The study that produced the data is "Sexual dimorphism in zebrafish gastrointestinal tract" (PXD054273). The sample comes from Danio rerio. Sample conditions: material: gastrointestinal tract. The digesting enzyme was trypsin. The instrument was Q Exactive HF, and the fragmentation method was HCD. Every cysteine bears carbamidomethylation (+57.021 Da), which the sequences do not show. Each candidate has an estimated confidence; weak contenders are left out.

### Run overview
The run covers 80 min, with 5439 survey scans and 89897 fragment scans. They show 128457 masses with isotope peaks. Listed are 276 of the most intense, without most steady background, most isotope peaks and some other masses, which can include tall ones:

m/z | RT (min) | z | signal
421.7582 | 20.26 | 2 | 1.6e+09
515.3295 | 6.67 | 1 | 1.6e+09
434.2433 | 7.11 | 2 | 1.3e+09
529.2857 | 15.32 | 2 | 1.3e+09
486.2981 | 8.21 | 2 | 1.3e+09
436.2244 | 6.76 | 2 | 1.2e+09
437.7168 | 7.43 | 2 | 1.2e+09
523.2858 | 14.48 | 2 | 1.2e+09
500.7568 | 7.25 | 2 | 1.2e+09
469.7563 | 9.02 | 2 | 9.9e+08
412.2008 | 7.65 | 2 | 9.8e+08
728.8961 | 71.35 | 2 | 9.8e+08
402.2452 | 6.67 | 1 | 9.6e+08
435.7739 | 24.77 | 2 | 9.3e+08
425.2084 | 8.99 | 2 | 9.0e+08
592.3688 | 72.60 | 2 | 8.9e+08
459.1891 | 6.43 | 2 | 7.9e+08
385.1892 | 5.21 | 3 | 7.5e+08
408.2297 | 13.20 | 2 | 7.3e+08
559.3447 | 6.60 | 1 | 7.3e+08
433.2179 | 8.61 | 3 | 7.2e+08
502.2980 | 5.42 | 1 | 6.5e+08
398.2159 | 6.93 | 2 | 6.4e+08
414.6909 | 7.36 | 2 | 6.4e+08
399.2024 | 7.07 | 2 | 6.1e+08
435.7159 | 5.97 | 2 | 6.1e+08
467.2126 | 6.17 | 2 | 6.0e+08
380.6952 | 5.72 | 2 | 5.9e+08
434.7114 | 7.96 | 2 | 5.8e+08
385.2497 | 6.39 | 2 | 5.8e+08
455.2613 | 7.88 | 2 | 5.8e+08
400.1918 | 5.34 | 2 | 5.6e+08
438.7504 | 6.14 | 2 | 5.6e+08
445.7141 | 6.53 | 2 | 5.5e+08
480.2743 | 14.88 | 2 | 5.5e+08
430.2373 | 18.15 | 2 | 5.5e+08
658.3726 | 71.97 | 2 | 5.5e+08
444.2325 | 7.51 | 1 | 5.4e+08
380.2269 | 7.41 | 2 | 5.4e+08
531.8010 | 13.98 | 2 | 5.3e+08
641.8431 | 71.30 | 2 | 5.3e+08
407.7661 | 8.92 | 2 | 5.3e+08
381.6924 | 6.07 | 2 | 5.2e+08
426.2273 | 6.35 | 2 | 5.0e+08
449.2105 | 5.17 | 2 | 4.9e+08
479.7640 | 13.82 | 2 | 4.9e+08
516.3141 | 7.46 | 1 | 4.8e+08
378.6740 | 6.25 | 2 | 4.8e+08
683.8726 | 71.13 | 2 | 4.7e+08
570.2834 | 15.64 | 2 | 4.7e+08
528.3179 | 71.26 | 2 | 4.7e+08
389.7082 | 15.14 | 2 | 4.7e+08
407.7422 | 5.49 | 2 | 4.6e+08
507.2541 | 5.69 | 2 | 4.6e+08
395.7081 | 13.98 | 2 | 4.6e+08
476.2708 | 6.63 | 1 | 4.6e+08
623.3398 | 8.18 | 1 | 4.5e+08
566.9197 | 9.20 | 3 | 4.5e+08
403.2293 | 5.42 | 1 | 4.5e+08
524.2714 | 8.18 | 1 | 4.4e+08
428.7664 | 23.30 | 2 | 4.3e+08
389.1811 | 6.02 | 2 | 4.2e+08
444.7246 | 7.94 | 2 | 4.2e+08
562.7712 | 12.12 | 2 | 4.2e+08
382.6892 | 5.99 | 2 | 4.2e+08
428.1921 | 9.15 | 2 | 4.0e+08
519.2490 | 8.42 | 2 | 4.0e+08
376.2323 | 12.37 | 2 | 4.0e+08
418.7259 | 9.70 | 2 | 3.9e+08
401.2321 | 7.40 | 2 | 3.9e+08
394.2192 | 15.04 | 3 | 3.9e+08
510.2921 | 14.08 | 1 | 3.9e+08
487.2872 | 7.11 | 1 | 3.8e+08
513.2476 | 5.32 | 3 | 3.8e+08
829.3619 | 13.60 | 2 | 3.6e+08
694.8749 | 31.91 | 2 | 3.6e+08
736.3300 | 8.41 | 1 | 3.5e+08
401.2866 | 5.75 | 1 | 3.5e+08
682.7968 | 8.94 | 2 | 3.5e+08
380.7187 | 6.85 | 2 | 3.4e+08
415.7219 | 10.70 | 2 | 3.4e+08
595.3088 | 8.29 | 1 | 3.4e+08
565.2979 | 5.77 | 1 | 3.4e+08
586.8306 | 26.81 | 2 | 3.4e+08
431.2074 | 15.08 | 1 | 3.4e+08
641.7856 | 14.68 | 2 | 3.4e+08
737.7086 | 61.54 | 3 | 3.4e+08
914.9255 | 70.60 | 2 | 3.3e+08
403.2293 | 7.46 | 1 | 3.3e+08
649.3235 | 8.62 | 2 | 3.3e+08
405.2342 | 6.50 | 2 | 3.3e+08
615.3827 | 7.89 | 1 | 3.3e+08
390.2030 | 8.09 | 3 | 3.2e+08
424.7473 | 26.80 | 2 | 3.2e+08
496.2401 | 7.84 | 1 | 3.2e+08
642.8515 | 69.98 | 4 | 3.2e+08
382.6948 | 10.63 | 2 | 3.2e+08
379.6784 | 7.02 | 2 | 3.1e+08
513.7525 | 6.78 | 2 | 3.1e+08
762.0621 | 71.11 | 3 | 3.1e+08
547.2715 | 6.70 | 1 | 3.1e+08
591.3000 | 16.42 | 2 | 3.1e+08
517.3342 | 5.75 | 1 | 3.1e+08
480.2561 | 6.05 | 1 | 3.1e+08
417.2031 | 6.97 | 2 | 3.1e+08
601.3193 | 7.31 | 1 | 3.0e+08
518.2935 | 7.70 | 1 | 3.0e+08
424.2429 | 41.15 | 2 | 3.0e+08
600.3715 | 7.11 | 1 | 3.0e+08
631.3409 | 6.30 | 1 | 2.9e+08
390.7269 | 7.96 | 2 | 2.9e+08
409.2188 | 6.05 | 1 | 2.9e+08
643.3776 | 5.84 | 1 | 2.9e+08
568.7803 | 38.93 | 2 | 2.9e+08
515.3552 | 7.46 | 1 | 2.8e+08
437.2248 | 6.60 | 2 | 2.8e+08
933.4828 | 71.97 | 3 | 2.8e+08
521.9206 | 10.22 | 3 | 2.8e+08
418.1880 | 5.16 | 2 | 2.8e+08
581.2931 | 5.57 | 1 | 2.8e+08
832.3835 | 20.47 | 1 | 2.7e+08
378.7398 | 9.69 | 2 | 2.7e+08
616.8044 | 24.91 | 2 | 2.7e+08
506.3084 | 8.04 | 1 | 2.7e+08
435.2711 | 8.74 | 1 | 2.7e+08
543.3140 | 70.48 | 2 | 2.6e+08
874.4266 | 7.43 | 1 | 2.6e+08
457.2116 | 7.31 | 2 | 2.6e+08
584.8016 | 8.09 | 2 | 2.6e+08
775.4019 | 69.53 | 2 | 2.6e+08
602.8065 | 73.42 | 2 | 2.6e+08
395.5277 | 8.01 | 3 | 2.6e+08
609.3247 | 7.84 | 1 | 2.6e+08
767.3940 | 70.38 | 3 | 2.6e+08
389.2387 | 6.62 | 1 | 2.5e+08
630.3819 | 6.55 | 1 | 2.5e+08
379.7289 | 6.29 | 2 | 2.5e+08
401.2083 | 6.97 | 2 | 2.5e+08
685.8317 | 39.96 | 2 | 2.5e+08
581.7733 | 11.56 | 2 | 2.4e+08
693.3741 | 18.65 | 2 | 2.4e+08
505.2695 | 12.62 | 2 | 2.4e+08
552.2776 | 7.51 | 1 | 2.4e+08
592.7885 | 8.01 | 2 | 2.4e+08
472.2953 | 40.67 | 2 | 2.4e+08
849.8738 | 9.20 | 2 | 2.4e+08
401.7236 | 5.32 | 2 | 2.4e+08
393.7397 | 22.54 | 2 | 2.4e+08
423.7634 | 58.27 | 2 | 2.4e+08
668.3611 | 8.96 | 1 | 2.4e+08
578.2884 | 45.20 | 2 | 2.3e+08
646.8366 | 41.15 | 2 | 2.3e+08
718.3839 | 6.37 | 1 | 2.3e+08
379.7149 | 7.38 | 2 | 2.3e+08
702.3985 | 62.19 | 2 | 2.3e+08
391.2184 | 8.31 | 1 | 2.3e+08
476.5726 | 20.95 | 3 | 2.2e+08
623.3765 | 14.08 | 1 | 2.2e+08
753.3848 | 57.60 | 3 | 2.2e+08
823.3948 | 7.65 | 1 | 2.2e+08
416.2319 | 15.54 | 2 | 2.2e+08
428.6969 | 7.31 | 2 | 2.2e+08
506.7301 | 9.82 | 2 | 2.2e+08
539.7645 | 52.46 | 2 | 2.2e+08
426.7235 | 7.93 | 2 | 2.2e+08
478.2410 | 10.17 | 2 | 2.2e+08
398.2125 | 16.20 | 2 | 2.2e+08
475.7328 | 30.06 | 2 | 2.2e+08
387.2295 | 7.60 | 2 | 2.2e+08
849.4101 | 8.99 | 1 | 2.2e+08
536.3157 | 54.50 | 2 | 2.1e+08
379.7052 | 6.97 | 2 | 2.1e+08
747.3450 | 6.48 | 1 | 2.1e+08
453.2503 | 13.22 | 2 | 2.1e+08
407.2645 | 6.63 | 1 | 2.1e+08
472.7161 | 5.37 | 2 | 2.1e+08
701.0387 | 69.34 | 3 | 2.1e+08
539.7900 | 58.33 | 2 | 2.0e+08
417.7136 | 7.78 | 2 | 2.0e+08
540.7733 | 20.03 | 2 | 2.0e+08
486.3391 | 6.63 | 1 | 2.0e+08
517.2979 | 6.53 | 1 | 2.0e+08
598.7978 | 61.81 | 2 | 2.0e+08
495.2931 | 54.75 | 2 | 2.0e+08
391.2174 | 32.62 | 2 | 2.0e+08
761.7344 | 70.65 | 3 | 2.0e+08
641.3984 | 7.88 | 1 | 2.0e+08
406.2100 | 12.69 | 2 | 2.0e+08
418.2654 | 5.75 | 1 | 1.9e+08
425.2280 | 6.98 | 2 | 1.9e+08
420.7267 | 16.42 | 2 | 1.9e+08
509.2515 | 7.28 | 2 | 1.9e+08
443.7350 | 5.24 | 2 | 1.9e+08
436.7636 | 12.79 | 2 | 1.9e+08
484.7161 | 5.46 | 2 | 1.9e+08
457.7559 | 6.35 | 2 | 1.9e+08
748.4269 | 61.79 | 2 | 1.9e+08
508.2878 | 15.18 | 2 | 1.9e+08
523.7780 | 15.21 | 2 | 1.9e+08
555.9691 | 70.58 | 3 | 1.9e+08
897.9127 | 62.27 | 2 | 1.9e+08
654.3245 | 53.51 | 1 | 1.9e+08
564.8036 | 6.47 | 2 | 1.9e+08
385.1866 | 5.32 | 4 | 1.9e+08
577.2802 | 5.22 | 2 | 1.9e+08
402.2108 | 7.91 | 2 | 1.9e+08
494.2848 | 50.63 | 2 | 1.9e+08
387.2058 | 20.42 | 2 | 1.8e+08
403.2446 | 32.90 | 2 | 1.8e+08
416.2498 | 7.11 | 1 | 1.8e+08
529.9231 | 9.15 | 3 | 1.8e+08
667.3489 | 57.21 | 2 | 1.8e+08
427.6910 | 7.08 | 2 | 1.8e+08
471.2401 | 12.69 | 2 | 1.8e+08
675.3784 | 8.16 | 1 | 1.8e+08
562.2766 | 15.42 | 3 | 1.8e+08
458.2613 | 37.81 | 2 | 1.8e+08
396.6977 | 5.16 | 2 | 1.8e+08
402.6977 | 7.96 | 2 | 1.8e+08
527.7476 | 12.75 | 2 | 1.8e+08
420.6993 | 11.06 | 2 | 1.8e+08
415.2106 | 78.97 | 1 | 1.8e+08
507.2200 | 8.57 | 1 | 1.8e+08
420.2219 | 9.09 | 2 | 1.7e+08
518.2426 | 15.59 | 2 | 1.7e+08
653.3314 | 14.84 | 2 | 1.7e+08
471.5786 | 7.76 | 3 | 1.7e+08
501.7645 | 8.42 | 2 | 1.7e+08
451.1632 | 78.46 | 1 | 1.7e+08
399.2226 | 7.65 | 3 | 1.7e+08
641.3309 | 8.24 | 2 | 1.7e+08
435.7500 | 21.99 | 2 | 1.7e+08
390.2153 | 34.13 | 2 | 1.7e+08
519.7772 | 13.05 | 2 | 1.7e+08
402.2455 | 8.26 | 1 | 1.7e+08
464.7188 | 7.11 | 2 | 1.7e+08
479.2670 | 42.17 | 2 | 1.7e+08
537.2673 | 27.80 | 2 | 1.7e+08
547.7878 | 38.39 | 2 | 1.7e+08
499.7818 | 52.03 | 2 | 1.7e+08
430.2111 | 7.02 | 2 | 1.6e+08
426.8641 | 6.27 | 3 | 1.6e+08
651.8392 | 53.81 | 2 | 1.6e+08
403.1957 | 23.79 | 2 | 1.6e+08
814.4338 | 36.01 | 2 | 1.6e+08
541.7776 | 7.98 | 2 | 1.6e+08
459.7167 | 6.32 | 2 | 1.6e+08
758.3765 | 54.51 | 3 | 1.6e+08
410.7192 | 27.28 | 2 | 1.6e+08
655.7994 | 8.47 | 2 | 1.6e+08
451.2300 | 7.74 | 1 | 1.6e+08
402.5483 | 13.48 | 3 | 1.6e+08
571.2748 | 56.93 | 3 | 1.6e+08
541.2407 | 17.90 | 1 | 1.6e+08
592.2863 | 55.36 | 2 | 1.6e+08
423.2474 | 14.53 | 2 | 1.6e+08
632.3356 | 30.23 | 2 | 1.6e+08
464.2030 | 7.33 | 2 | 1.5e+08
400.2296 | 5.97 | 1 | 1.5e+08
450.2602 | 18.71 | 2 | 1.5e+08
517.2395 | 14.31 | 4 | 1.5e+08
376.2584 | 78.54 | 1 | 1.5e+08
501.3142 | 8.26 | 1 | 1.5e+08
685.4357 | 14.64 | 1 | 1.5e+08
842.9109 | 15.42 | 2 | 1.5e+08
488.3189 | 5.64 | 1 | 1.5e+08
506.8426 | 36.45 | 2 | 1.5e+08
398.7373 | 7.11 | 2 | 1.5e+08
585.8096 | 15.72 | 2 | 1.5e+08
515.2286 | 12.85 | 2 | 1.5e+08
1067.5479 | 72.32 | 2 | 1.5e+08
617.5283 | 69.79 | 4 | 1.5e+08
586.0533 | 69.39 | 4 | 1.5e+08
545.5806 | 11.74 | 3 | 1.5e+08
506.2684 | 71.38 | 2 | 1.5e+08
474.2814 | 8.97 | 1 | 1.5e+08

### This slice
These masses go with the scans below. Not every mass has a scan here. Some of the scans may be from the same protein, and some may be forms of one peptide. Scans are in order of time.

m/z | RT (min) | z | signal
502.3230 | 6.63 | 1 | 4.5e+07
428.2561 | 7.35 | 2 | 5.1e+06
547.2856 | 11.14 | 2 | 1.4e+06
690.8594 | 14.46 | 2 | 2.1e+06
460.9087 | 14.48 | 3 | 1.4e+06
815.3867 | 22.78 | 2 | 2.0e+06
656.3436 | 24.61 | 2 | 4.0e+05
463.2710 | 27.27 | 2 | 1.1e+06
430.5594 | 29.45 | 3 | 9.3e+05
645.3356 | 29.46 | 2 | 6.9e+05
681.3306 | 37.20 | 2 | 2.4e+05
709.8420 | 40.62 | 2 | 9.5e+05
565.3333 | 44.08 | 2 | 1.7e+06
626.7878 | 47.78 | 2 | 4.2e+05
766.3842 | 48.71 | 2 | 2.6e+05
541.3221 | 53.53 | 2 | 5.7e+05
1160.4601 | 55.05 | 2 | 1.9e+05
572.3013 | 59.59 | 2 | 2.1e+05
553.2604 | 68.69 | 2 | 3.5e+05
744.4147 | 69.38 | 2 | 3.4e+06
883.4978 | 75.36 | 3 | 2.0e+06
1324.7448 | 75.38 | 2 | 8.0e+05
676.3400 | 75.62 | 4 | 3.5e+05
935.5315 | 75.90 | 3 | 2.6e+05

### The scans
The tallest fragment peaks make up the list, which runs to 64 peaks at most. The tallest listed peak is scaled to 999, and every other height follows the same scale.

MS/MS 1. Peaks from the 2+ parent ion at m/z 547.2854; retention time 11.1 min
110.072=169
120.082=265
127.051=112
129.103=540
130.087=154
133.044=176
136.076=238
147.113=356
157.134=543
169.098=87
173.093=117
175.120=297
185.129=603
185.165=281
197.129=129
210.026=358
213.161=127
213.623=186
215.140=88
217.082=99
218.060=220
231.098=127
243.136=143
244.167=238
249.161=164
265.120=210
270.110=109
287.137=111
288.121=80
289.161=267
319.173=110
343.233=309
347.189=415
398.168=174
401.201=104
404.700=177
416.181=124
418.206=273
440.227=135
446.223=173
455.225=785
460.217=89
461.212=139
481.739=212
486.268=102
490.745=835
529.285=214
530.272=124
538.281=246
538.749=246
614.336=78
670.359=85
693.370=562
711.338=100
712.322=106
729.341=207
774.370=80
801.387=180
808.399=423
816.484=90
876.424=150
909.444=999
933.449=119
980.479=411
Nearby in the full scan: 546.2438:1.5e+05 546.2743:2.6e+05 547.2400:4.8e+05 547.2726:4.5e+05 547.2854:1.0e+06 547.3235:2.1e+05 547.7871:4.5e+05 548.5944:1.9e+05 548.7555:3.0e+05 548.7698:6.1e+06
Assigned peaks: [(175.120, "y1 +R"), (289.161, "y2 +N"), (418.206, "y3 +E"), (693.370, "y5 +FK"), (347.189, "y5 2+"), (808.399, "y6 +D"), (404.700, "y6 2+"), (909.444, "y7 +T"), (455.225, "y7 2+"), (980.479, "y8 +A"), (490.745, "y8 2+"), (185.129, "b2 +IA"), (401.201, "b4 +TD"), (446.223, "y7-H2O 2+"), (481.739, "y8-H2O 2+"), (157.134, "a2"), (538.281, "prec-H2O 2+"), (173.093, "AT internal"), (217.082, "TD internal"), (270.110, "ATD-H2O internal"), (288.121, "ATD internal"), (120.082, "imm. F")]
Top hit: IATDFKENR
ID confidence: firm
Runners-up: none found
From: Carboxypeptidase A2 (Pancreatic) (cpa2, Q6DHB8)

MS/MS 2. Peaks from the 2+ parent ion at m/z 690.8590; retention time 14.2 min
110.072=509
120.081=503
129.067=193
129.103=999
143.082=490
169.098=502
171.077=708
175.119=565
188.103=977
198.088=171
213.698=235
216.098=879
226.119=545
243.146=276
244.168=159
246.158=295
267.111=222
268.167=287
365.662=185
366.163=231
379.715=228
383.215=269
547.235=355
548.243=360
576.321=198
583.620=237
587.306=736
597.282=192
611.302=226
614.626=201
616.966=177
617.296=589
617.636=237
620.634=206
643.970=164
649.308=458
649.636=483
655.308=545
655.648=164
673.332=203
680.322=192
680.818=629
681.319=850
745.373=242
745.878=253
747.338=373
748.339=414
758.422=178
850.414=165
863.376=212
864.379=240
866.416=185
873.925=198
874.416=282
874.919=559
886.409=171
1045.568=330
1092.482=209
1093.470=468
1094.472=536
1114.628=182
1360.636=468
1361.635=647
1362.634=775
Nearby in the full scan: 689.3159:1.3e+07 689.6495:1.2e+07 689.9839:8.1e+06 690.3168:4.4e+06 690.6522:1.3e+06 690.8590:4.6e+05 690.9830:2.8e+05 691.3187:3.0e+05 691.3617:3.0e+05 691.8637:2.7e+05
Assigned peaks: [(1114.628, "y10"), (267.111, "b2 +HE"), (850.414, "b7"), (129.103, "y1-H2O"), (110.072, "imm. H")]
Top hit: HELLNNEPTVSK
ID confidence: tentative
Runners-up: none found
From: Mucin-6-like (LOC141375212, A0AC58G1V3), if the peptide is right

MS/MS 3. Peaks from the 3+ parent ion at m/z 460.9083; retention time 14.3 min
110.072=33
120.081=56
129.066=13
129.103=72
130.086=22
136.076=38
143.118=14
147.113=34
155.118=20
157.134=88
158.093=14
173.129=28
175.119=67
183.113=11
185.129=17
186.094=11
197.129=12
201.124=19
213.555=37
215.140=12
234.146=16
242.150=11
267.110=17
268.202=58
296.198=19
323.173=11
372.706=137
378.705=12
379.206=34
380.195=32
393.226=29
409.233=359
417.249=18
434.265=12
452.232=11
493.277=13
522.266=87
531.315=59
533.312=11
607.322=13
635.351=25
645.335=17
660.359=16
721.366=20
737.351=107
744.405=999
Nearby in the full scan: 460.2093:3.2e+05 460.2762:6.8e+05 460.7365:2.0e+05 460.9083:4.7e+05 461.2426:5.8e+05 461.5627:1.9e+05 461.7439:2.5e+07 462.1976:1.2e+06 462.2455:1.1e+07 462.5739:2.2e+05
Assigned peaks: [(147.113, "y1 +K"), (234.146, "y2 +S"), (434.265, "y4 +TV"), (531.315, "y5 +P"), (660.359, "y6 +E"), (267.110, "b2 +HE"), (380.195, "b3 +L"), (493.277, "b4 +L"), (607.322, "b5 +N"), (721.366, "b6 +N"), (129.103, "y1-H2O"), (130.086, "y1-NH3"), (110.072, "imm. H")]
Top hit: HELLNNEPTVSK
ID confidence: good
Runners-up: none found
From: Mucin-6-like (LOC141375212, A0AC58G1V3)

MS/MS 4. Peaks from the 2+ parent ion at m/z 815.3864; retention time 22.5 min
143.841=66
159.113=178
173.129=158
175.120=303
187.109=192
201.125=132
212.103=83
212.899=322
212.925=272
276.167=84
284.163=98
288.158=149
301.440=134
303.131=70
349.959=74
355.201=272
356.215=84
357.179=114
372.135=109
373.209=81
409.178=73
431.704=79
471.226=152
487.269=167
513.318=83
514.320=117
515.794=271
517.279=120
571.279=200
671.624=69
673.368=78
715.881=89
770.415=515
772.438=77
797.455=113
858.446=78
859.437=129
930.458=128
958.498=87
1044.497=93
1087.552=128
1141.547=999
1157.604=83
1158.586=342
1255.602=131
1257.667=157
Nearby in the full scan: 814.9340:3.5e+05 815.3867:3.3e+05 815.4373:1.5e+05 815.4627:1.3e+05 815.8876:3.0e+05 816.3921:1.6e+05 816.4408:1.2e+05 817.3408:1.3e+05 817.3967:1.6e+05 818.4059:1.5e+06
Assigned peaks: [(175.120, "y1 +R"), (517.279, "y4 +DLN"), (673.368, "y6 +GV"), (770.415, "y7 +P"), (930.458, "y8 +C"), (1044.497, "y9 +N"), (1141.547, "y10 +P"), (571.279, "y10 2+"), (1255.602, "y11 +N"), (187.109, "b2 +SV"), (288.158, "b3 +T"), (357.179, "b4-H2O"), (471.226, "b5-H2O"), (159.113, "a2"), (212.103, "NP internal"), (303.131, "TSN internal"), (372.135, "PNC internal")]
Top hit: SVTSNPNCPGVDLNR
ID confidence: firm
Runners-up: none found
From: Carboxypeptidase A2 (Pancreatic) (cpa2, Q6DHB8)
Probable second peptide in the scan: SITAVAEVNEKPNTR [z=2] - b2 201.125, y2 276.167, b4 373.209, y4 487.269, y7 858.446, y10 1157.604

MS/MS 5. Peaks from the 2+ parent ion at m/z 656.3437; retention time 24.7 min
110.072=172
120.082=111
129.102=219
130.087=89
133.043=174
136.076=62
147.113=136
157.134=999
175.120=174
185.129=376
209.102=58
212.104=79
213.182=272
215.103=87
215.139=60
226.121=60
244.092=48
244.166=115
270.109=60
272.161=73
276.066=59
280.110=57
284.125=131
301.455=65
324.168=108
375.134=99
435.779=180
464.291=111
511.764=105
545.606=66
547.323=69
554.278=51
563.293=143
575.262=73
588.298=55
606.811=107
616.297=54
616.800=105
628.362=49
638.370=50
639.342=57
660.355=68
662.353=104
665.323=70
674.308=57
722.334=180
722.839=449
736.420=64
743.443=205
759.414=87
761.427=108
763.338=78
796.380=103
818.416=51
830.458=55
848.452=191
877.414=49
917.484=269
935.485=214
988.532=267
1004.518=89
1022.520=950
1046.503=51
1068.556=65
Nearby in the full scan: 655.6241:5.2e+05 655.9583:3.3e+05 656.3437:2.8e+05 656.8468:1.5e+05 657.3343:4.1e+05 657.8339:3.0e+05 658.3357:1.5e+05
Assigned peaks: [(175.120, "y1 +R"), (660.355, "y5"), (759.414, "y6 +V"), (830.458, "y7 +A"), (917.484, "y8 +S"), (988.532, "y9 +A"), (563.293, "y10 2+ +H"), (606.811, "y11 2+ +S"), (324.168, "b3 +VSH"), (554.278, "y10-H2O 2+"), (1004.518, "b10-H2O"), (110.072, "imm. H")]
Top hit: VSHASAVWIADR
ID confidence: firm
Runners-up: none found
From: Carboxypeptidase A2 (Pancreatic) (cpa2, Q6DHB8)

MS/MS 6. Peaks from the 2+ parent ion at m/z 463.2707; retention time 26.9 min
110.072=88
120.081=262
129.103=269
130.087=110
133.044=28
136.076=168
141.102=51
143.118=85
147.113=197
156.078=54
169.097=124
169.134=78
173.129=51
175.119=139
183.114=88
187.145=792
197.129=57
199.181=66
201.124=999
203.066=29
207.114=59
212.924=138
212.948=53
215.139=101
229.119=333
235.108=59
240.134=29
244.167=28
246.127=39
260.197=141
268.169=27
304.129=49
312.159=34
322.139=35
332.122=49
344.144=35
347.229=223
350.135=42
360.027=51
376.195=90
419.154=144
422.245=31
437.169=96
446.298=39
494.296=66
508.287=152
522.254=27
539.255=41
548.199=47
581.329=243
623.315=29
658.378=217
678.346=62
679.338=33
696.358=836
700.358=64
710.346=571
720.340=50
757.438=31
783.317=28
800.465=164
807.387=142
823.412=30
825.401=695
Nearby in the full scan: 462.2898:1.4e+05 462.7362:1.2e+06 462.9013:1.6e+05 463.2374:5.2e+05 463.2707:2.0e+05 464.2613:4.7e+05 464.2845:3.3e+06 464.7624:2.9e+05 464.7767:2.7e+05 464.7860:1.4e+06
Assigned peaks: [(147.113, "y1 +K"), (347.229, "y3 +LS"), (446.298, "y4 +V"), (658.378, "y6 +PD"), (169.097, "b2 +AP"), (268.169, "b3 +V"), (129.103, "y1-H2O"), (130.087, "y1-NH3"), (215.139, "y4-NH3 2+"), (141.102, "a2")]
Top hit: APVPDVLSK
ID confidence: good
Runners-up: none found
From: Carboxypeptidase A2 (Pancreatic) (cpa2, Q6DHB8)

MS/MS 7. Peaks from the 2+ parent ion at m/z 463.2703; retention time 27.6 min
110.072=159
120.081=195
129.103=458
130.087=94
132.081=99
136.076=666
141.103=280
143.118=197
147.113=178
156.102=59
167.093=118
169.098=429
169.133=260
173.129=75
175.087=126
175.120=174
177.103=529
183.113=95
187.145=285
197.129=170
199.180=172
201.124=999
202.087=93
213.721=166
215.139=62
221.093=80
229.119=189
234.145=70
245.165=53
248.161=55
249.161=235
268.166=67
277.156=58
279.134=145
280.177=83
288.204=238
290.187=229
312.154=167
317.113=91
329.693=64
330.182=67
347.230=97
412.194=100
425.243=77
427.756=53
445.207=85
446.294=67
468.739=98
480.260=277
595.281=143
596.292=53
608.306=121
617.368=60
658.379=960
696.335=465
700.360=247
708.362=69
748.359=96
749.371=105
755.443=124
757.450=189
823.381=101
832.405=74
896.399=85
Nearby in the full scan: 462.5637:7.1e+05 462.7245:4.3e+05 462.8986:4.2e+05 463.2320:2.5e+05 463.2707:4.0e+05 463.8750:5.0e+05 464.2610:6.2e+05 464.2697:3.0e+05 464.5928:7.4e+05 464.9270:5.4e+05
Same precursor as scan 6. Recurring here: that scan's b2, b3, y1, y3, y4 and y6.
Assigned peaks: [(147.113, "y1 +K"), (234.145, "y2 +S"), (347.230, "y3 +L"), (446.294, "y4 +V"), (658.379, "y6 +PD"), (329.693, "y6 2+"), (757.450, "y7 +V"), (427.756, "y8 2+ +P"), (169.098, "b2 +AP"), (268.166, "b3 +V"), (129.103, "y1-H2O"), (130.087, "y1-NH3"), (215.139, "y4-NH3 2+"), (141.103, "a2"), (312.154, "VPD internal"), (425.243, "PDVL internal")]
Top hit: APVPDVLSK
ID confidence: firm
Runners-up: none found
From: Carboxypeptidase A2 (Pancreatic) (cpa2, Q6DHB8)

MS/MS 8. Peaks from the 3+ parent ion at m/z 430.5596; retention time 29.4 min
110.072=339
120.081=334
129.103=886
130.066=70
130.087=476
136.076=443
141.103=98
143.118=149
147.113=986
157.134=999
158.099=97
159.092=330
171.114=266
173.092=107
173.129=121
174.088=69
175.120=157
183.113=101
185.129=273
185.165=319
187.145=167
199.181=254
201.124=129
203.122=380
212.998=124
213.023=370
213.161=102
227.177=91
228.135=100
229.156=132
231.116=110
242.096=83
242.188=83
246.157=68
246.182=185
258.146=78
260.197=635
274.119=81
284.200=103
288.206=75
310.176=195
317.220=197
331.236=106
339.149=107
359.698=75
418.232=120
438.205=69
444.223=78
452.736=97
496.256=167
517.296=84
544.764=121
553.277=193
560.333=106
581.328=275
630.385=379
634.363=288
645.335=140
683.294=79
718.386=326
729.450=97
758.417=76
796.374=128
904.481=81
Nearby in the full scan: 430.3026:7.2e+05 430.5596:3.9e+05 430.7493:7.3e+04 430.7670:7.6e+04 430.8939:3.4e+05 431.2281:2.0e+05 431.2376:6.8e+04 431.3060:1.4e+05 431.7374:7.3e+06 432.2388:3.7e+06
Assigned peaks: [(147.113, "y1 +K"), (310.176, "y2 +Y"), (581.328, "y5 +GTI"), (718.386, "y6 +H"), (359.698, "y6 2+"), (904.481, "y7 +W"), (452.736, "y7 2+"), (496.256, "y8 2+ +S"), (553.277, "y9 2+ +N"), (185.129, "b2 +AL"), (129.103, "y1-H2O"), (130.087, "y1-NH3"), (444.223, "y7-NH3 2+"), (544.764, "y9-NH3 2+"), (157.134, "a2"), (645.335, "prec 2+"), (228.135, "LN internal"), (274.119, "SW internal"), (110.072, "imm. H"), (136.076, "imm. Y"), (159.092, "imm. W")]
Top hit: ALNSWHGTIYK
ID confidence: firm
Runners-up: none found
From: Carboxypeptidase A2 (Pancreatic) (cpa2, Q6DHB8)

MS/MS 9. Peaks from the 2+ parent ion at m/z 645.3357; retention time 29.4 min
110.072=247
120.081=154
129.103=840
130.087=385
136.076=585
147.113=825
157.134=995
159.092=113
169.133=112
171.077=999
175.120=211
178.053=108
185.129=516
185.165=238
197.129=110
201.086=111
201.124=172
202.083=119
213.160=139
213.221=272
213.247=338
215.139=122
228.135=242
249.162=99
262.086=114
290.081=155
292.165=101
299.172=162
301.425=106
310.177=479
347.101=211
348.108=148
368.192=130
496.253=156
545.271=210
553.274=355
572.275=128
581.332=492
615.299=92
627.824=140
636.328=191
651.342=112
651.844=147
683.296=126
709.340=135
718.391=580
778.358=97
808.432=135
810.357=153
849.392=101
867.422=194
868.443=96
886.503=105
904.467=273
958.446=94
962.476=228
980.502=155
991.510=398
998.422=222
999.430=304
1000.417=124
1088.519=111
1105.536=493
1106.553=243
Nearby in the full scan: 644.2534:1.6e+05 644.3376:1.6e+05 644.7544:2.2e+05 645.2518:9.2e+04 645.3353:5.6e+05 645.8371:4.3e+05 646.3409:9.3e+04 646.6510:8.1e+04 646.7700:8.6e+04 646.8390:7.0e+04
The same neutral mass as scan 8, at another charge and at about the same time. Recurring here: scan 8's b2, y1, y2, y5, y6, y7, y8 2+ and y9 2+.
Assigned peaks: [(147.113, "y1 +K"), (310.177, "y2 +Y"), (581.332, "y5 +GTI"), (718.391, "y6 +H"), (904.467, "y7 +W"), (991.510, "y8 +S"), (496.253, "y8 2+"), (1105.536, "y9 +N"), (553.274, "y9 2+"), (185.129, "b2 +AL"), (299.172, "b3 +N"), (572.275, "b5 +SW"), (709.340, "b6 +H"), (867.422, "b8 +GT"), (980.502, "b9 +I"), (129.103, "y1-H2O"), (130.087, "y1-NH3"), (292.165, "y2-H2O"), (1088.519, "y9-NH3"), (368.192, "b4-H2O"), (849.392, "b8-H2O"), (962.476, "b9-H2O"), (157.134, "a2"), (636.328, "prec-H2O 2+"), (197.129, "TI-H2O internal"), (202.083, "NS internal"), (215.139, "TI internal"), (228.135, "LN internal"), (110.072, "imm. H"), (136.076, "imm. Y"), (159.092, "imm. W")]
Top hit: ALNSWHGTIYK
ID confidence: firm
Runners-up: none found
From: Carboxypeptidase A2 (Pancreatic) (cpa2, Q6DHB8)

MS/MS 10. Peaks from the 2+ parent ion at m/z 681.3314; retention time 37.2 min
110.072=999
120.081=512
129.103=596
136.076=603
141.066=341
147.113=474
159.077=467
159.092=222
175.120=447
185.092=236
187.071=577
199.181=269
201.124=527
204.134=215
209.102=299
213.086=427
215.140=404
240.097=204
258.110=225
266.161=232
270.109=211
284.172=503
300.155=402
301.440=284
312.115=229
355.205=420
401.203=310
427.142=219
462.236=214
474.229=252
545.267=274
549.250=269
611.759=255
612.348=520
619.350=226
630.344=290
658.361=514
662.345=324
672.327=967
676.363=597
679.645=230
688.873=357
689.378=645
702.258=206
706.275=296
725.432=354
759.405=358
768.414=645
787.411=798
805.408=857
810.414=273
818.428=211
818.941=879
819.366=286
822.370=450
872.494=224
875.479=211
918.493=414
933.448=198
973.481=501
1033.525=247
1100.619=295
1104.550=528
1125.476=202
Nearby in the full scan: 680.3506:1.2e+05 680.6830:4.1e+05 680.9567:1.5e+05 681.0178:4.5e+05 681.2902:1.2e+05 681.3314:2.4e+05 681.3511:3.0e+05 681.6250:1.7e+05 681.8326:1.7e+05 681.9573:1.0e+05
Assigned peaks: [(175.120, "y1 +R"), (462.236, "y4 +TGE"), (676.363, "y6 +TL"), (805.408, "y7 +E"), (918.493, "y8 +I"), (1033.525, "y9 +D"), (1104.550, "y10 +A"), (258.110, "b2 +QE"), (658.361, "y6-H2O"), (240.097, "b2-H2O"), (312.115, "b3-NH3"), (427.142, "b4-NH3"), (672.327, "prec-H2O 2+"), (300.155, "ADI internal"), (401.203, "LTGE internal")]
Top hit: QEADIETLTGER
ID confidence: firm
Runners-up: none found
From: Fatty acid binding protein 1-B.1 (fabp1b.1, Q4VBT1)

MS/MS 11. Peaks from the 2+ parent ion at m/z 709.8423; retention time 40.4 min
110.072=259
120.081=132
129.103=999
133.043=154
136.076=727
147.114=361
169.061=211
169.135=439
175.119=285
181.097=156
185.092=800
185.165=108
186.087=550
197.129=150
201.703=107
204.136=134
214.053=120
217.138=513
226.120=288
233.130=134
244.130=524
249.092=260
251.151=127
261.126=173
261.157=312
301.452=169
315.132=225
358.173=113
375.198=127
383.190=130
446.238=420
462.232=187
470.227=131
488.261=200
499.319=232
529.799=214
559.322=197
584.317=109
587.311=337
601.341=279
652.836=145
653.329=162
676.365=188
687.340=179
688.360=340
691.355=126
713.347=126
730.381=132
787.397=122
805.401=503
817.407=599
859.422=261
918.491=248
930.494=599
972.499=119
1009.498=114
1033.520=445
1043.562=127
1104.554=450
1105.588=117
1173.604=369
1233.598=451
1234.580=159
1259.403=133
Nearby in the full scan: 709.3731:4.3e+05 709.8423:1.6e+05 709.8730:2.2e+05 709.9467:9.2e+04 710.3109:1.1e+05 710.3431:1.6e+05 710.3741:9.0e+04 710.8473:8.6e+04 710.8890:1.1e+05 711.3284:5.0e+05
Compared with scan 10, the neutral mass is about 57.02 Da heavier. The peaks in common include that scan's y1, y4, y6, y7, y8, y9 and y10. Shifted by that mass: scan 10's b2 to 315.132 (b3 here).
Assigned peaks: [(175.119, "y1 +R"), (462.232, "y4 +TGE"), (676.365, "y6 +TL"), (805.401, "y7 +E"), (918.491, "y8 +I"), (1033.520, "y9 +D"), (1104.554, "y10 +A"), (1233.598, "y11 +E"), (186.087, "b2 +GQ"), (315.132, "b3 +E"), (787.397, "y7-H2O"), (169.061, "b2-NH3")]
Top hit: GQEADIETLTGER
ID confidence: firm
Runners-up: none found
From: Fatty acid binding protein 1-B.1 (fabp1b.1, Q4VBT1)

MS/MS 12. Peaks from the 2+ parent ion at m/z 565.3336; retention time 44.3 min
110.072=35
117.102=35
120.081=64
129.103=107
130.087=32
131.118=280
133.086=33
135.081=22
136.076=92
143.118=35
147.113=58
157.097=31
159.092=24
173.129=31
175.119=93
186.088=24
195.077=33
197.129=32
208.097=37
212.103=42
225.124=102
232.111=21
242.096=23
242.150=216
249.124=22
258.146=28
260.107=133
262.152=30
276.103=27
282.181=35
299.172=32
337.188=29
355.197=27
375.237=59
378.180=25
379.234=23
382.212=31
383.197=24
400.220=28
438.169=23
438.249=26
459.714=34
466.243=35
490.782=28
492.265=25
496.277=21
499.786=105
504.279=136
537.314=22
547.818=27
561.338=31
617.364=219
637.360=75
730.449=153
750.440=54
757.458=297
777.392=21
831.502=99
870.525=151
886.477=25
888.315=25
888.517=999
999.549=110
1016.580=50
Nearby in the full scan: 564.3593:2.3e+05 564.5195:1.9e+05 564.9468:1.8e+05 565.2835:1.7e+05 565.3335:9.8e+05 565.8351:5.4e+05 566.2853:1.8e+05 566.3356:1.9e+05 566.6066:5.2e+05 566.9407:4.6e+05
Assigned peaks: [(175.119, "y1 +R"), (262.152, "y2 +S"), (375.237, "y3 +L"), (504.279, "y4 +E"), (617.364, "y5 +I"), (730.449, "y6 +I"), (831.502, "y7 +T"), (888.517, "y8 +G"), (1016.580, "y9 +Q"), (242.150, "b2 +LQ"), (299.172, "b3 +G"), (400.220, "b4 +T"), (999.549, "y9-NH3"), (499.786, "y9-H2O 2+"), (225.124, "b2-NH3"), (382.212, "b4-H2O"), (383.197, "b4-NH3"), (496.277, "b5-NH3"), (186.088, "QG internal")]
Top hit: LQGTIIELSR
ID confidence: firm
Runners-up: none found
From: Mucin-6-like (LOC141375212, A0AC58G1V3)

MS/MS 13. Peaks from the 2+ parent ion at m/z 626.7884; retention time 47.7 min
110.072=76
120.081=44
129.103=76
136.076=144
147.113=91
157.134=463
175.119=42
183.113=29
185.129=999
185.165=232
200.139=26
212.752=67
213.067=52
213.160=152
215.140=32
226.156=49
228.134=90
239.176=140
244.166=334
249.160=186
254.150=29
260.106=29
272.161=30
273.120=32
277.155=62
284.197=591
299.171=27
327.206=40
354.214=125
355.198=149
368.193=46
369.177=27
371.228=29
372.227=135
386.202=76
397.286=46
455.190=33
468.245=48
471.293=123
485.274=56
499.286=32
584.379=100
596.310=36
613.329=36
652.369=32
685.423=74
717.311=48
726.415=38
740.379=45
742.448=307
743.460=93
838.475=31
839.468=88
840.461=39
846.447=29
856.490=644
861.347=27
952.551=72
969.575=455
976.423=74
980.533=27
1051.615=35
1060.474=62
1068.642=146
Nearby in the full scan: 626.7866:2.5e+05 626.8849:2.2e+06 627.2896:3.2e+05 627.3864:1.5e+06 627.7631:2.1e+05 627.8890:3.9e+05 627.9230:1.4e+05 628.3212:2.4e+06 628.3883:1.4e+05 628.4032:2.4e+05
Assigned peaks: nothing assigned
Top hit: unknown

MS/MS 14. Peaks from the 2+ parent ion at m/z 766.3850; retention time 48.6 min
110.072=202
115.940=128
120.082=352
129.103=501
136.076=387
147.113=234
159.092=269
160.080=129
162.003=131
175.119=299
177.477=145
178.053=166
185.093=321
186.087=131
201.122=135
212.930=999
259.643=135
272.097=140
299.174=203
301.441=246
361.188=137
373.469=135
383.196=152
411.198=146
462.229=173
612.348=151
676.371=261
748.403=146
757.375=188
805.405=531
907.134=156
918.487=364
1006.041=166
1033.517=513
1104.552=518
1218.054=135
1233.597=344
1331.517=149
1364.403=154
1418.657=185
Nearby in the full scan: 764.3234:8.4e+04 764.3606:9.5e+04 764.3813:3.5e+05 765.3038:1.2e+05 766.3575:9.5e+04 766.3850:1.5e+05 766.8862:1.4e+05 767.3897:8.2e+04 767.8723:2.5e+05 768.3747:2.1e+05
Against scan 11, this peptide measures about 113.09 Da heavier. The peaks in common include that scan's y1, y4, y6, y7, y8, y9, y10 and y11. Shifted by that mass: scan 11's b2 to 299.174 (b3 here).
Assigned peaks: [(175.119, "y1 +R"), (361.188, "y3 +GE"), (462.229, "y4 +T"), (676.371, "y6 +TL"), (805.405, "y7 +E"), (918.487, "y8 +I"), (1033.517, "y9 +D"), (1104.552, "y10 +A"), (1233.597, "y11 +E"), (1418.657, "y13 +GQ"), (299.174, "b3 +IGQ"), (757.375, "prec-H2O 2+")]
Top hit: IGQEADIETLTGER
ID confidence: firm
Runners-up: none found
From: Fatty acid binding protein 1-B.1 (fabp1b.1, Q4VBT1)

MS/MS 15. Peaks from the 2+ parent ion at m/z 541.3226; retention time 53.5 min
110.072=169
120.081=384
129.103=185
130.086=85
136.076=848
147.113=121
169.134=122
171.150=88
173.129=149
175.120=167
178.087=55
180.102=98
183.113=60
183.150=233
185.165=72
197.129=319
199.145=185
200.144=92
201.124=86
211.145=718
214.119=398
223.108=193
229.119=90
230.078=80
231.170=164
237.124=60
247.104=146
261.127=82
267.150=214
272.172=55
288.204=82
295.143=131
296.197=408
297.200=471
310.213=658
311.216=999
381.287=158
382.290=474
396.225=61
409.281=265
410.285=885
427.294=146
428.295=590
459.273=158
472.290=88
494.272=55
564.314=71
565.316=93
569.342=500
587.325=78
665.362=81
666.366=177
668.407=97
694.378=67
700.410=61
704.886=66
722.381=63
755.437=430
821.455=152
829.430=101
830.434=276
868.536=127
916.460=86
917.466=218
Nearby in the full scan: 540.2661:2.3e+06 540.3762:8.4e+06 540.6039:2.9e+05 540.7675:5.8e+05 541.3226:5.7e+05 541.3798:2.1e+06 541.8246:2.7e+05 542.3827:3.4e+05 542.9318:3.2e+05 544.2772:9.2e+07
Assigned peaks: [(175.120, "y1 +R"), (272.172, "y2 +P"), (472.290, "y4 +SL"), (569.342, "y5 +P"), (668.407, "y6 +V"), (755.437, "y7 +S"), (868.536, "y8 +I"), (214.119, "b2 +VN"), (396.225, "b4-H2O")]
Top hit: VNISVPSLPR
ID confidence: good
Runners-up: none found
From: Dol-P-Glc:Glc(2)Man(9)GlcNAc(2)-PP-Dol alpha-1,2-glucosyltransferase (alg10, E7FEB7)

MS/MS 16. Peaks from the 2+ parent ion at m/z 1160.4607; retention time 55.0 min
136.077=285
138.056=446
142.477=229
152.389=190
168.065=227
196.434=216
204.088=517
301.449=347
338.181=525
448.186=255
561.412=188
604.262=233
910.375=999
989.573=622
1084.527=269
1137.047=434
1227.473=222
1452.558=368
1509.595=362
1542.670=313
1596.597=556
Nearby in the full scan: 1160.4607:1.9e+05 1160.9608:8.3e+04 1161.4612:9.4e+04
Assigned peaks: [(338.181, "y2 +YR"), (910.375, "y7"), (1227.473, "y10 +SDD"), (1452.558, "y13 +PGA"), (1509.595, "y14 +G"), (1596.597, "y15 +S"), (448.186, "b4"), (136.077, "imm. Y")]
Top hit: NFDAEFSGPGASDDPCAEDYR
ID confidence: good
Runners-up: none found
From: Carboxypeptidase A2 (Pancreatic) (cpa2, Q6DHB8)

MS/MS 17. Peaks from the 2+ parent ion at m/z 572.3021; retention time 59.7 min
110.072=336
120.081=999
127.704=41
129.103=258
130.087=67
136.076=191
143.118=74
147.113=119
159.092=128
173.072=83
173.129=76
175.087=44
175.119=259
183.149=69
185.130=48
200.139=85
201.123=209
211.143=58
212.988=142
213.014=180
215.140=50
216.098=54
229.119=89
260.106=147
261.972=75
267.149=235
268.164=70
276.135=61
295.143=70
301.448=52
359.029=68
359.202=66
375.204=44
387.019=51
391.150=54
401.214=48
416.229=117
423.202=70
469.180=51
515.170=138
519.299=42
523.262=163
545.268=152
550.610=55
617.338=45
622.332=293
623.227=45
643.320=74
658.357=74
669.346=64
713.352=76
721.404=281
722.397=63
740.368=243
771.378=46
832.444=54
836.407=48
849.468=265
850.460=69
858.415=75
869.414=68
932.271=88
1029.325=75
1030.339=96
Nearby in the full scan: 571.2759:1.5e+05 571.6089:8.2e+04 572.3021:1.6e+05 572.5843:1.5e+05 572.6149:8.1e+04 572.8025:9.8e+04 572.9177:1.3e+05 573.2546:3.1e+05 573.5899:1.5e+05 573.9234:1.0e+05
Assigned peaks: [(175.119, "y1 +R"), (523.262, "y4 +SNF"), (622.332, "y5 +V"), (721.404, "y6 +V"), (849.468, "y7 +Q"), (295.143, "b2 +FF"), (423.202, "b3 +Q"), (832.444, "y7-NH3"), (416.229, "y7-H2O 2+"), (267.149, "a2"), (375.204, "FQV internal"), (120.081, "imm. F")]
Top hit: FFQVVSNFR
ID confidence: firm
Runners-up: none found
From: Mannose-P-dolichol utilization defect 1a isoform X1 (mpdu1a, A0AC58JIJ6)

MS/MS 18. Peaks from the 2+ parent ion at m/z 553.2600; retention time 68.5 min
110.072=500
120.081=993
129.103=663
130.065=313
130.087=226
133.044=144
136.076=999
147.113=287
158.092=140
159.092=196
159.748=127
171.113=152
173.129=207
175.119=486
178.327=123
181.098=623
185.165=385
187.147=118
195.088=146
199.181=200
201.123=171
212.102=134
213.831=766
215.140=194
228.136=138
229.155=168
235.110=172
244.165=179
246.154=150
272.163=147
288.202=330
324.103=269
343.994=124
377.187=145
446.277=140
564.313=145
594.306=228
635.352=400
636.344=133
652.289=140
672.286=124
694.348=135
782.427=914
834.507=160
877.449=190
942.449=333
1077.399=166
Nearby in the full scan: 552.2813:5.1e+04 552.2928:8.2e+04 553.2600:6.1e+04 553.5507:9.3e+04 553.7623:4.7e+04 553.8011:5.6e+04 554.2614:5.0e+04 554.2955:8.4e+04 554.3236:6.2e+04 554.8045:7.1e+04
Assigned peaks: [(175.119, "y1 +R"), (288.202, "y2 +L"), (564.313, "y4 +FE"), (635.352, "y5 +A"), (782.427, "y6 +F"), (942.449, "y7 +C"), (324.103, "b2 +YC"), (158.092, "y1-NH3"), (120.081, "imm. F"), (133.044, "imm. C(cam)"), (136.076, "imm. Y")]
Top hit: YCFAFELR
ID confidence: firm
Runners-up: none found
From: Carboxypeptidase A2 (Pancreatic) (cpa2, Q6DHB8)

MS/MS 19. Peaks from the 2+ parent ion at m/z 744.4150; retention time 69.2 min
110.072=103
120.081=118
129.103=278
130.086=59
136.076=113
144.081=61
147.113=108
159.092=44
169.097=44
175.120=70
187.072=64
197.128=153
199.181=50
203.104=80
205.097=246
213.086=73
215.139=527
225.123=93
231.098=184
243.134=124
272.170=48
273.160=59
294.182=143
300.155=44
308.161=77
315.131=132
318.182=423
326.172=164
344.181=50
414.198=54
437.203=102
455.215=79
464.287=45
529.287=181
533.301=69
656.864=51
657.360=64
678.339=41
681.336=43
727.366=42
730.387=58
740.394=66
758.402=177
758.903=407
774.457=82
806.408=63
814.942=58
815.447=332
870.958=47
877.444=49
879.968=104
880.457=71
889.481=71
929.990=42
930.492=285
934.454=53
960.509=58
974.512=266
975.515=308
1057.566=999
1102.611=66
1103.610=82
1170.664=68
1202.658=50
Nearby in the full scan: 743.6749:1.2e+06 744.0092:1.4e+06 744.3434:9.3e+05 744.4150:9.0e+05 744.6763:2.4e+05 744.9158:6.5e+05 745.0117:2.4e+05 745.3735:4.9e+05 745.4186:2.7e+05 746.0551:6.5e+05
Assigned peaks: [(175.120, "y1 +R"), (533.301, "y5"), (774.457, "y7 +QI"), (889.481, "y8 +D"), (960.509, "y9 +A"), (1057.566, "y10 +P"), (529.287, "y10 2+"), (1170.664, "y11 +L"), (205.097, "b2 +GF"), (318.182, "b3 +L"), (315.131, "ADQ internal"), (120.081, "imm. F")]
Top hit: GFLLPADQIVSTAR
ID confidence: firm
Runners-up: none found
From: Carboxypeptidase A2 (Pancreatic) (cpa2, Q6DHB8)

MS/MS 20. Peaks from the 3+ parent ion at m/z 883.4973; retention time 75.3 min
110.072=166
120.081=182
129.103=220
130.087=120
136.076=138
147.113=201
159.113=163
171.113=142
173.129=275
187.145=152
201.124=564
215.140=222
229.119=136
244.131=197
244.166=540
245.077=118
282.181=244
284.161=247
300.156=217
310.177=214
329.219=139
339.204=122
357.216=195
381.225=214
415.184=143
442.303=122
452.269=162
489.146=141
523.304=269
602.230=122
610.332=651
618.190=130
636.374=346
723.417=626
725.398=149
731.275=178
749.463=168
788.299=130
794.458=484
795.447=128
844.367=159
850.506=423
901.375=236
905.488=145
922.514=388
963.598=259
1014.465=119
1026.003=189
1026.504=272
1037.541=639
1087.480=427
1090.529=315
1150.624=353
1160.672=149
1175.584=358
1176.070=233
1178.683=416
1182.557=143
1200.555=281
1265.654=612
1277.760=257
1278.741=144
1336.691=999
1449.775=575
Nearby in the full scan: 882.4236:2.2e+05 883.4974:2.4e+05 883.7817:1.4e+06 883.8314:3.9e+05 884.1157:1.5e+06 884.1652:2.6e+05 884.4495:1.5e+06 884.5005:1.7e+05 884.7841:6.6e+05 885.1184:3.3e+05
Assigned peaks: [(147.113, "y1 +K"), (310.177, "y2 +Y"), (636.374, "y6"), (749.463, "y7 +L"), (850.506, "y8 +T"), (963.598, "y9 +L"), (1178.683, "y11 +NT"), (1277.760, "y12 +V"), (215.140, "b2 +IT"), (129.103, "y1-H2O"), (130.087, "y1-NH3"), (1160.672, "y11-H2O"), (794.458, "y15-H2O 2+"), (284.161, "b3-H2O"), (187.145, "a2"), (136.076, "imm. Y")]
Top hit: ITSITELVDANTLVNTLTLGGLVYK
ID confidence: good
Runners-up: none found
From: Fatty acid binding protein 1-B.1 (fabp1b.1, Q4VBT1)
Probable second peptide in the scan: LSVGLEDEEDIIADLDQALSAAHPK [z=3] - b2 201.124, y2 244.166, b4 357.216, y3 381.225, y5 523.304, y6 610.332, y7 723.417, y9 922.514, y10 1037.541, b10 1087.480, y11 1150.624, y12 1265.654, y13 1336.691, y14 1449.775

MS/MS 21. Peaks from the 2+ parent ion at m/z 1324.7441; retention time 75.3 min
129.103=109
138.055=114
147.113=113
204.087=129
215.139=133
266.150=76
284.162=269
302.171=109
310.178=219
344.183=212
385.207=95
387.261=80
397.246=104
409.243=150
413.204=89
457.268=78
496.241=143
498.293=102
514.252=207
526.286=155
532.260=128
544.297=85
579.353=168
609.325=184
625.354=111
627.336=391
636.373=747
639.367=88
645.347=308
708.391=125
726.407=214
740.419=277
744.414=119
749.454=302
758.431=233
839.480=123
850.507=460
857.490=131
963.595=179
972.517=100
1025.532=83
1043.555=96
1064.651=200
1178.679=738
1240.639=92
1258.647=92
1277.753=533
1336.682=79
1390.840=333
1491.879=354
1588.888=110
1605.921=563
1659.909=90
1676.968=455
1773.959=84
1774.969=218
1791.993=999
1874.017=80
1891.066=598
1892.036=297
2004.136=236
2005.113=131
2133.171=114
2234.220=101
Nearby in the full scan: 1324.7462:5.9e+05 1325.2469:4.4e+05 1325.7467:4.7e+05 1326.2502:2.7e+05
Same neutral mass as scan 20, at another charge and at about the same time. Shared peaks include that scan's y1, y2, y6, y7, y8, y9, y11 and y12.
Assigned peaks: [(147.113, "y1 +K"), (310.178, "y2 +Y"), (409.243, "y3 +V"), (579.353, "y5 +GL"), (636.373, "y6 +G"), (749.454, "y7 +L"), (850.507, "y8 +T"), (963.595, "y9 +L"), (1064.651, "y10 +T"), (1178.679, "y11 +N"), (1277.753, "y12 +V"), (639.367, "y12 2+"), (1390.840, "y13 +L"), (1491.879, "y14 +T"), (1605.921, "y15 +N"), (1676.968, "y16 +A"), (1791.993, "y17 +D"), (1891.066, "y18 +V"), (2004.136, "y19 +L"), (2133.171, "y20 +E"), (2234.220, "y21 +T"), (215.139, "b2 +IT"), (302.171, "b3 +S"), (645.347, "b6 +ITE"), (758.431, "b7 +L"), (857.490, "b8 +V"), (972.517, "b9 +D"), (1043.555, "b10 +A"), (1258.647, "b12 +NT"), (129.103, "y1-H2O"), (1588.888, "y15-NH3"), (1659.909, "y16-NH3"), (1773.959, "y17-H2O"), (1774.969, "y17-NH3"), (1874.017, "y18-NH3"), (284.162, "b3-H2O"), (397.246, "b4-H2O"), (498.293, "b5-H2O"), (627.336, "b6-H2O"), (740.419, "b7-H2O"), (839.480, "b8-H2O"), (1025.532, "b10-H2O"), (1240.639, "b12-H2O"), (344.183, "ITE internal"), (457.268, "ITEL internal")]
Top hit: ITSITELVDANTLVNTLTLGGLVYK
ID confidence: firm
Runners-up: none found
From: Fatty acid binding protein 1-B.1 (fabp1b.1, Q4VBT1)

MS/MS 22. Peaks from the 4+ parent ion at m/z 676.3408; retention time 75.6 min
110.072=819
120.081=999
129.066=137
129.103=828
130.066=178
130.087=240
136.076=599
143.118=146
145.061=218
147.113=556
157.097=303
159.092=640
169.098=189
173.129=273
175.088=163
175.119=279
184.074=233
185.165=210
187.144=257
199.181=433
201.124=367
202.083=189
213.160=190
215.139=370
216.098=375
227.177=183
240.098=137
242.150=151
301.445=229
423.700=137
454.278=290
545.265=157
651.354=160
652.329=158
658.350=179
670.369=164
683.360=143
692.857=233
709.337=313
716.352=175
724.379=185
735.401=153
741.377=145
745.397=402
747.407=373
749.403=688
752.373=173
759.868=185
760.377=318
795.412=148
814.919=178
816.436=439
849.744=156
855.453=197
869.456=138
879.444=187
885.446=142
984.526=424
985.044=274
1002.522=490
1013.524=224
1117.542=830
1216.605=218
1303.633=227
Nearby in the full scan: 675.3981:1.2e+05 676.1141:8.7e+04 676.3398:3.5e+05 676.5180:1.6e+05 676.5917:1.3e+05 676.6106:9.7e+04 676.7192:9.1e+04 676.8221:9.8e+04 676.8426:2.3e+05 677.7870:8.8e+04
Assigned peaks: [(147.113, "y1 +K"), (454.278, "y4 +HGI"), (745.397, "y6 +YQ"), (816.436, "y7 +A"), (1002.522, "y8 +W"), (1117.542, "y9 +D"), (1216.605, "y10 +V"), (1303.633, "y11 +S"), (652.329, "y11 2+"), (716.352, "y13 2+ +GA"), (759.868, "y14 2+ +S"), (157.097, "b2 +VG"), (984.526, "b9"), (130.087, "y1-NH3"), (724.379, "b7-H2O"), (129.103, "a2"), (129.066, "GA internal"), (145.061, "GS internal"), (173.129, "SI-CO internal"), (187.144, "TI-CO internal"), (201.124, "SI internal"), (215.139, "TI internal"), (216.098, "ASG internal"), (110.072, "imm. H"), (120.081, "imm. F"), (136.076, "imm. Y"), (159.092, "imm. W")]
Top hit: VGSIFHTIEQASGASVDWAYQHGIK as its M+1 isotope
ID confidence: firm
Runners-up: none found
From: Carboxypeptidase A2 (Pancreatic) (cpa2, Q6DHB8)

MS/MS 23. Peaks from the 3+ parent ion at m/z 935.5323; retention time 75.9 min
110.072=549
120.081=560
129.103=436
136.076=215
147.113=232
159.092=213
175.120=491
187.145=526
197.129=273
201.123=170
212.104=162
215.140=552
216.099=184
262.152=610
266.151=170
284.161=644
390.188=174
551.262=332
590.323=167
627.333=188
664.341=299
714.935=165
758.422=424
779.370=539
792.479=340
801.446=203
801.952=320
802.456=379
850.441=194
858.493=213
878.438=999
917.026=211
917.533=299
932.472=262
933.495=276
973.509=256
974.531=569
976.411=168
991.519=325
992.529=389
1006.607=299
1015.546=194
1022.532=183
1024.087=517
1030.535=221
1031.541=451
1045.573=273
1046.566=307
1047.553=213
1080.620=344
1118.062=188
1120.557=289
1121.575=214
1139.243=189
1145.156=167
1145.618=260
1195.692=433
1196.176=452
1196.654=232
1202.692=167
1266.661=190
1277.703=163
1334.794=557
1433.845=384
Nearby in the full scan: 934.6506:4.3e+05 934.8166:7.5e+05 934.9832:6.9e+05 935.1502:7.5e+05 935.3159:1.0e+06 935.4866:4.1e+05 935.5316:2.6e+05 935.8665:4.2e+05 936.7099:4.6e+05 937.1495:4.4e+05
Against scan 21, this peptide measures about 156.10 Da heavier. Shared peaks include scan 21's b2 and b7. Shifted by that mass: that scan's y6 to 792.479 (y7 here), y8 to 1006.607 (y9 here), y11 to 1334.794 (y12 here), y12 to 1433.845 (y13 here).
Assigned peaks: [(175.120, "y1 +R"), (792.479, "y7"), (1006.607, "y9 +TL"), (1334.794, "y12 +NTL"), (1433.845, "y13 +V"), (917.026, "y17 2+"), (974.531, "y18 2+ +D"), (1024.087, "y19 2+ +V"), (1080.620, "y20 2+ +L"), (1145.156, "y21 2+ +E"), (215.140, "b2 +IT"), (758.422, "b7"), (197.129, "b2-H2O"), (284.161, "b3-H2O"), (627.333, "b6-H2O"), (187.145, "a2"), (136.076, "imm. Y"), (917.533, "y17 2+ isotope")]
Top hit: ITSITELVDANTLVNTLTLGGLVYKR
ID confidence: good
Runners-up: none found
From: Fatty acid binding protein 1-B.1 (fabp1b.1, Q4VBT1)

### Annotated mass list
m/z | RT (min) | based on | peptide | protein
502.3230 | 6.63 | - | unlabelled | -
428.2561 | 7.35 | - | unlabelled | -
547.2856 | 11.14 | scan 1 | IATDFKENR | cpa2
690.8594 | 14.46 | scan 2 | HELLNNEPTVSK (uncertain) | Mucin-6-like (A0AC58G1V3), if the peptide is right
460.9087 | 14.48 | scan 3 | HELLNNEPTVSK | Mucin-6-like (A0AC58G1V3)
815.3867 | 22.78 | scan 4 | SVTSNPNCPGVDLNR | cpa2
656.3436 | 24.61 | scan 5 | VSHASAVWIADR | cpa2
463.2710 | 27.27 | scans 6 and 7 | APVPDVLSK | cpa2
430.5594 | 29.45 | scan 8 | ALNSWHGTIYK | cpa2
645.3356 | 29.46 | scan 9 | ALNSWHGTIYK | cpa2
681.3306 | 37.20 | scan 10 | QEADIETLTGER | fabp1b.1
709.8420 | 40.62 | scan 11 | GQEADIETLTGER | fabp1b.1
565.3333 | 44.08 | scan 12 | LQGTIIELSR | Mucin-6-like (A0AC58G1V3)
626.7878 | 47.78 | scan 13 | unlabelled | -
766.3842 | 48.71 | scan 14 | IGQEADIETLTGER | fabp1b.1
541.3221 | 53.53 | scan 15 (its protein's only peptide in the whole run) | VNISVPSLPR | alg10 (rests on one peptide)
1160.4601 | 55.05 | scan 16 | NFDAEFSGPGASDDPCAEDYR | cpa2
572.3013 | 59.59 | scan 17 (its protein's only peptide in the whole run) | FFQVVSNFR | mpdu1a (rests on one peptide)
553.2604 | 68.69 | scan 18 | YCFAFELR | cpa2
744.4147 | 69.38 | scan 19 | GFLLPADQIVSTAR | cpa2
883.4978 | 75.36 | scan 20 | ITSITELVDANTLVNTLTLGGLVYK | fabp1b.1
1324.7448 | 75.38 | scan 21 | ITSITELVDANTLVNTLTLGGLVYK | fabp1b.1
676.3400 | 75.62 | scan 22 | VGSIFHTIEQASGASVDWAYQHGIK as its M+1 isotope | cpa2
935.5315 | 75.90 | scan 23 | ITSITELVDANTLVNTLTLGGLVYKR | fabp1b.1

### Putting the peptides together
- Scans 1, 4, 5, 6, 7, 8, 9, 16, 18, 19 and 22: 9 peptides of Carboxypeptidase A2 (Pancreatic) (cpa2, Q6DHB8). These scans cover residues 184-213, 246-281, 344-387 and 393-406 of its 424 residues.
- Scans 3 and 12: 2 peptides of Mucin-6-like (LOC141375212, A0AC58G1V3). These scans cover residues 97-108 and 113-122 of its 131 residues. Scan 2 may belong here too.
- Scans 10, 11, 14, 20, 21 and 23: 5 peptides of Fatty acid binding protein 1-B.1 (fabp1b.1, Q4VBT1). These scans cover residues 65-78 and 97-122 of its 128 residues.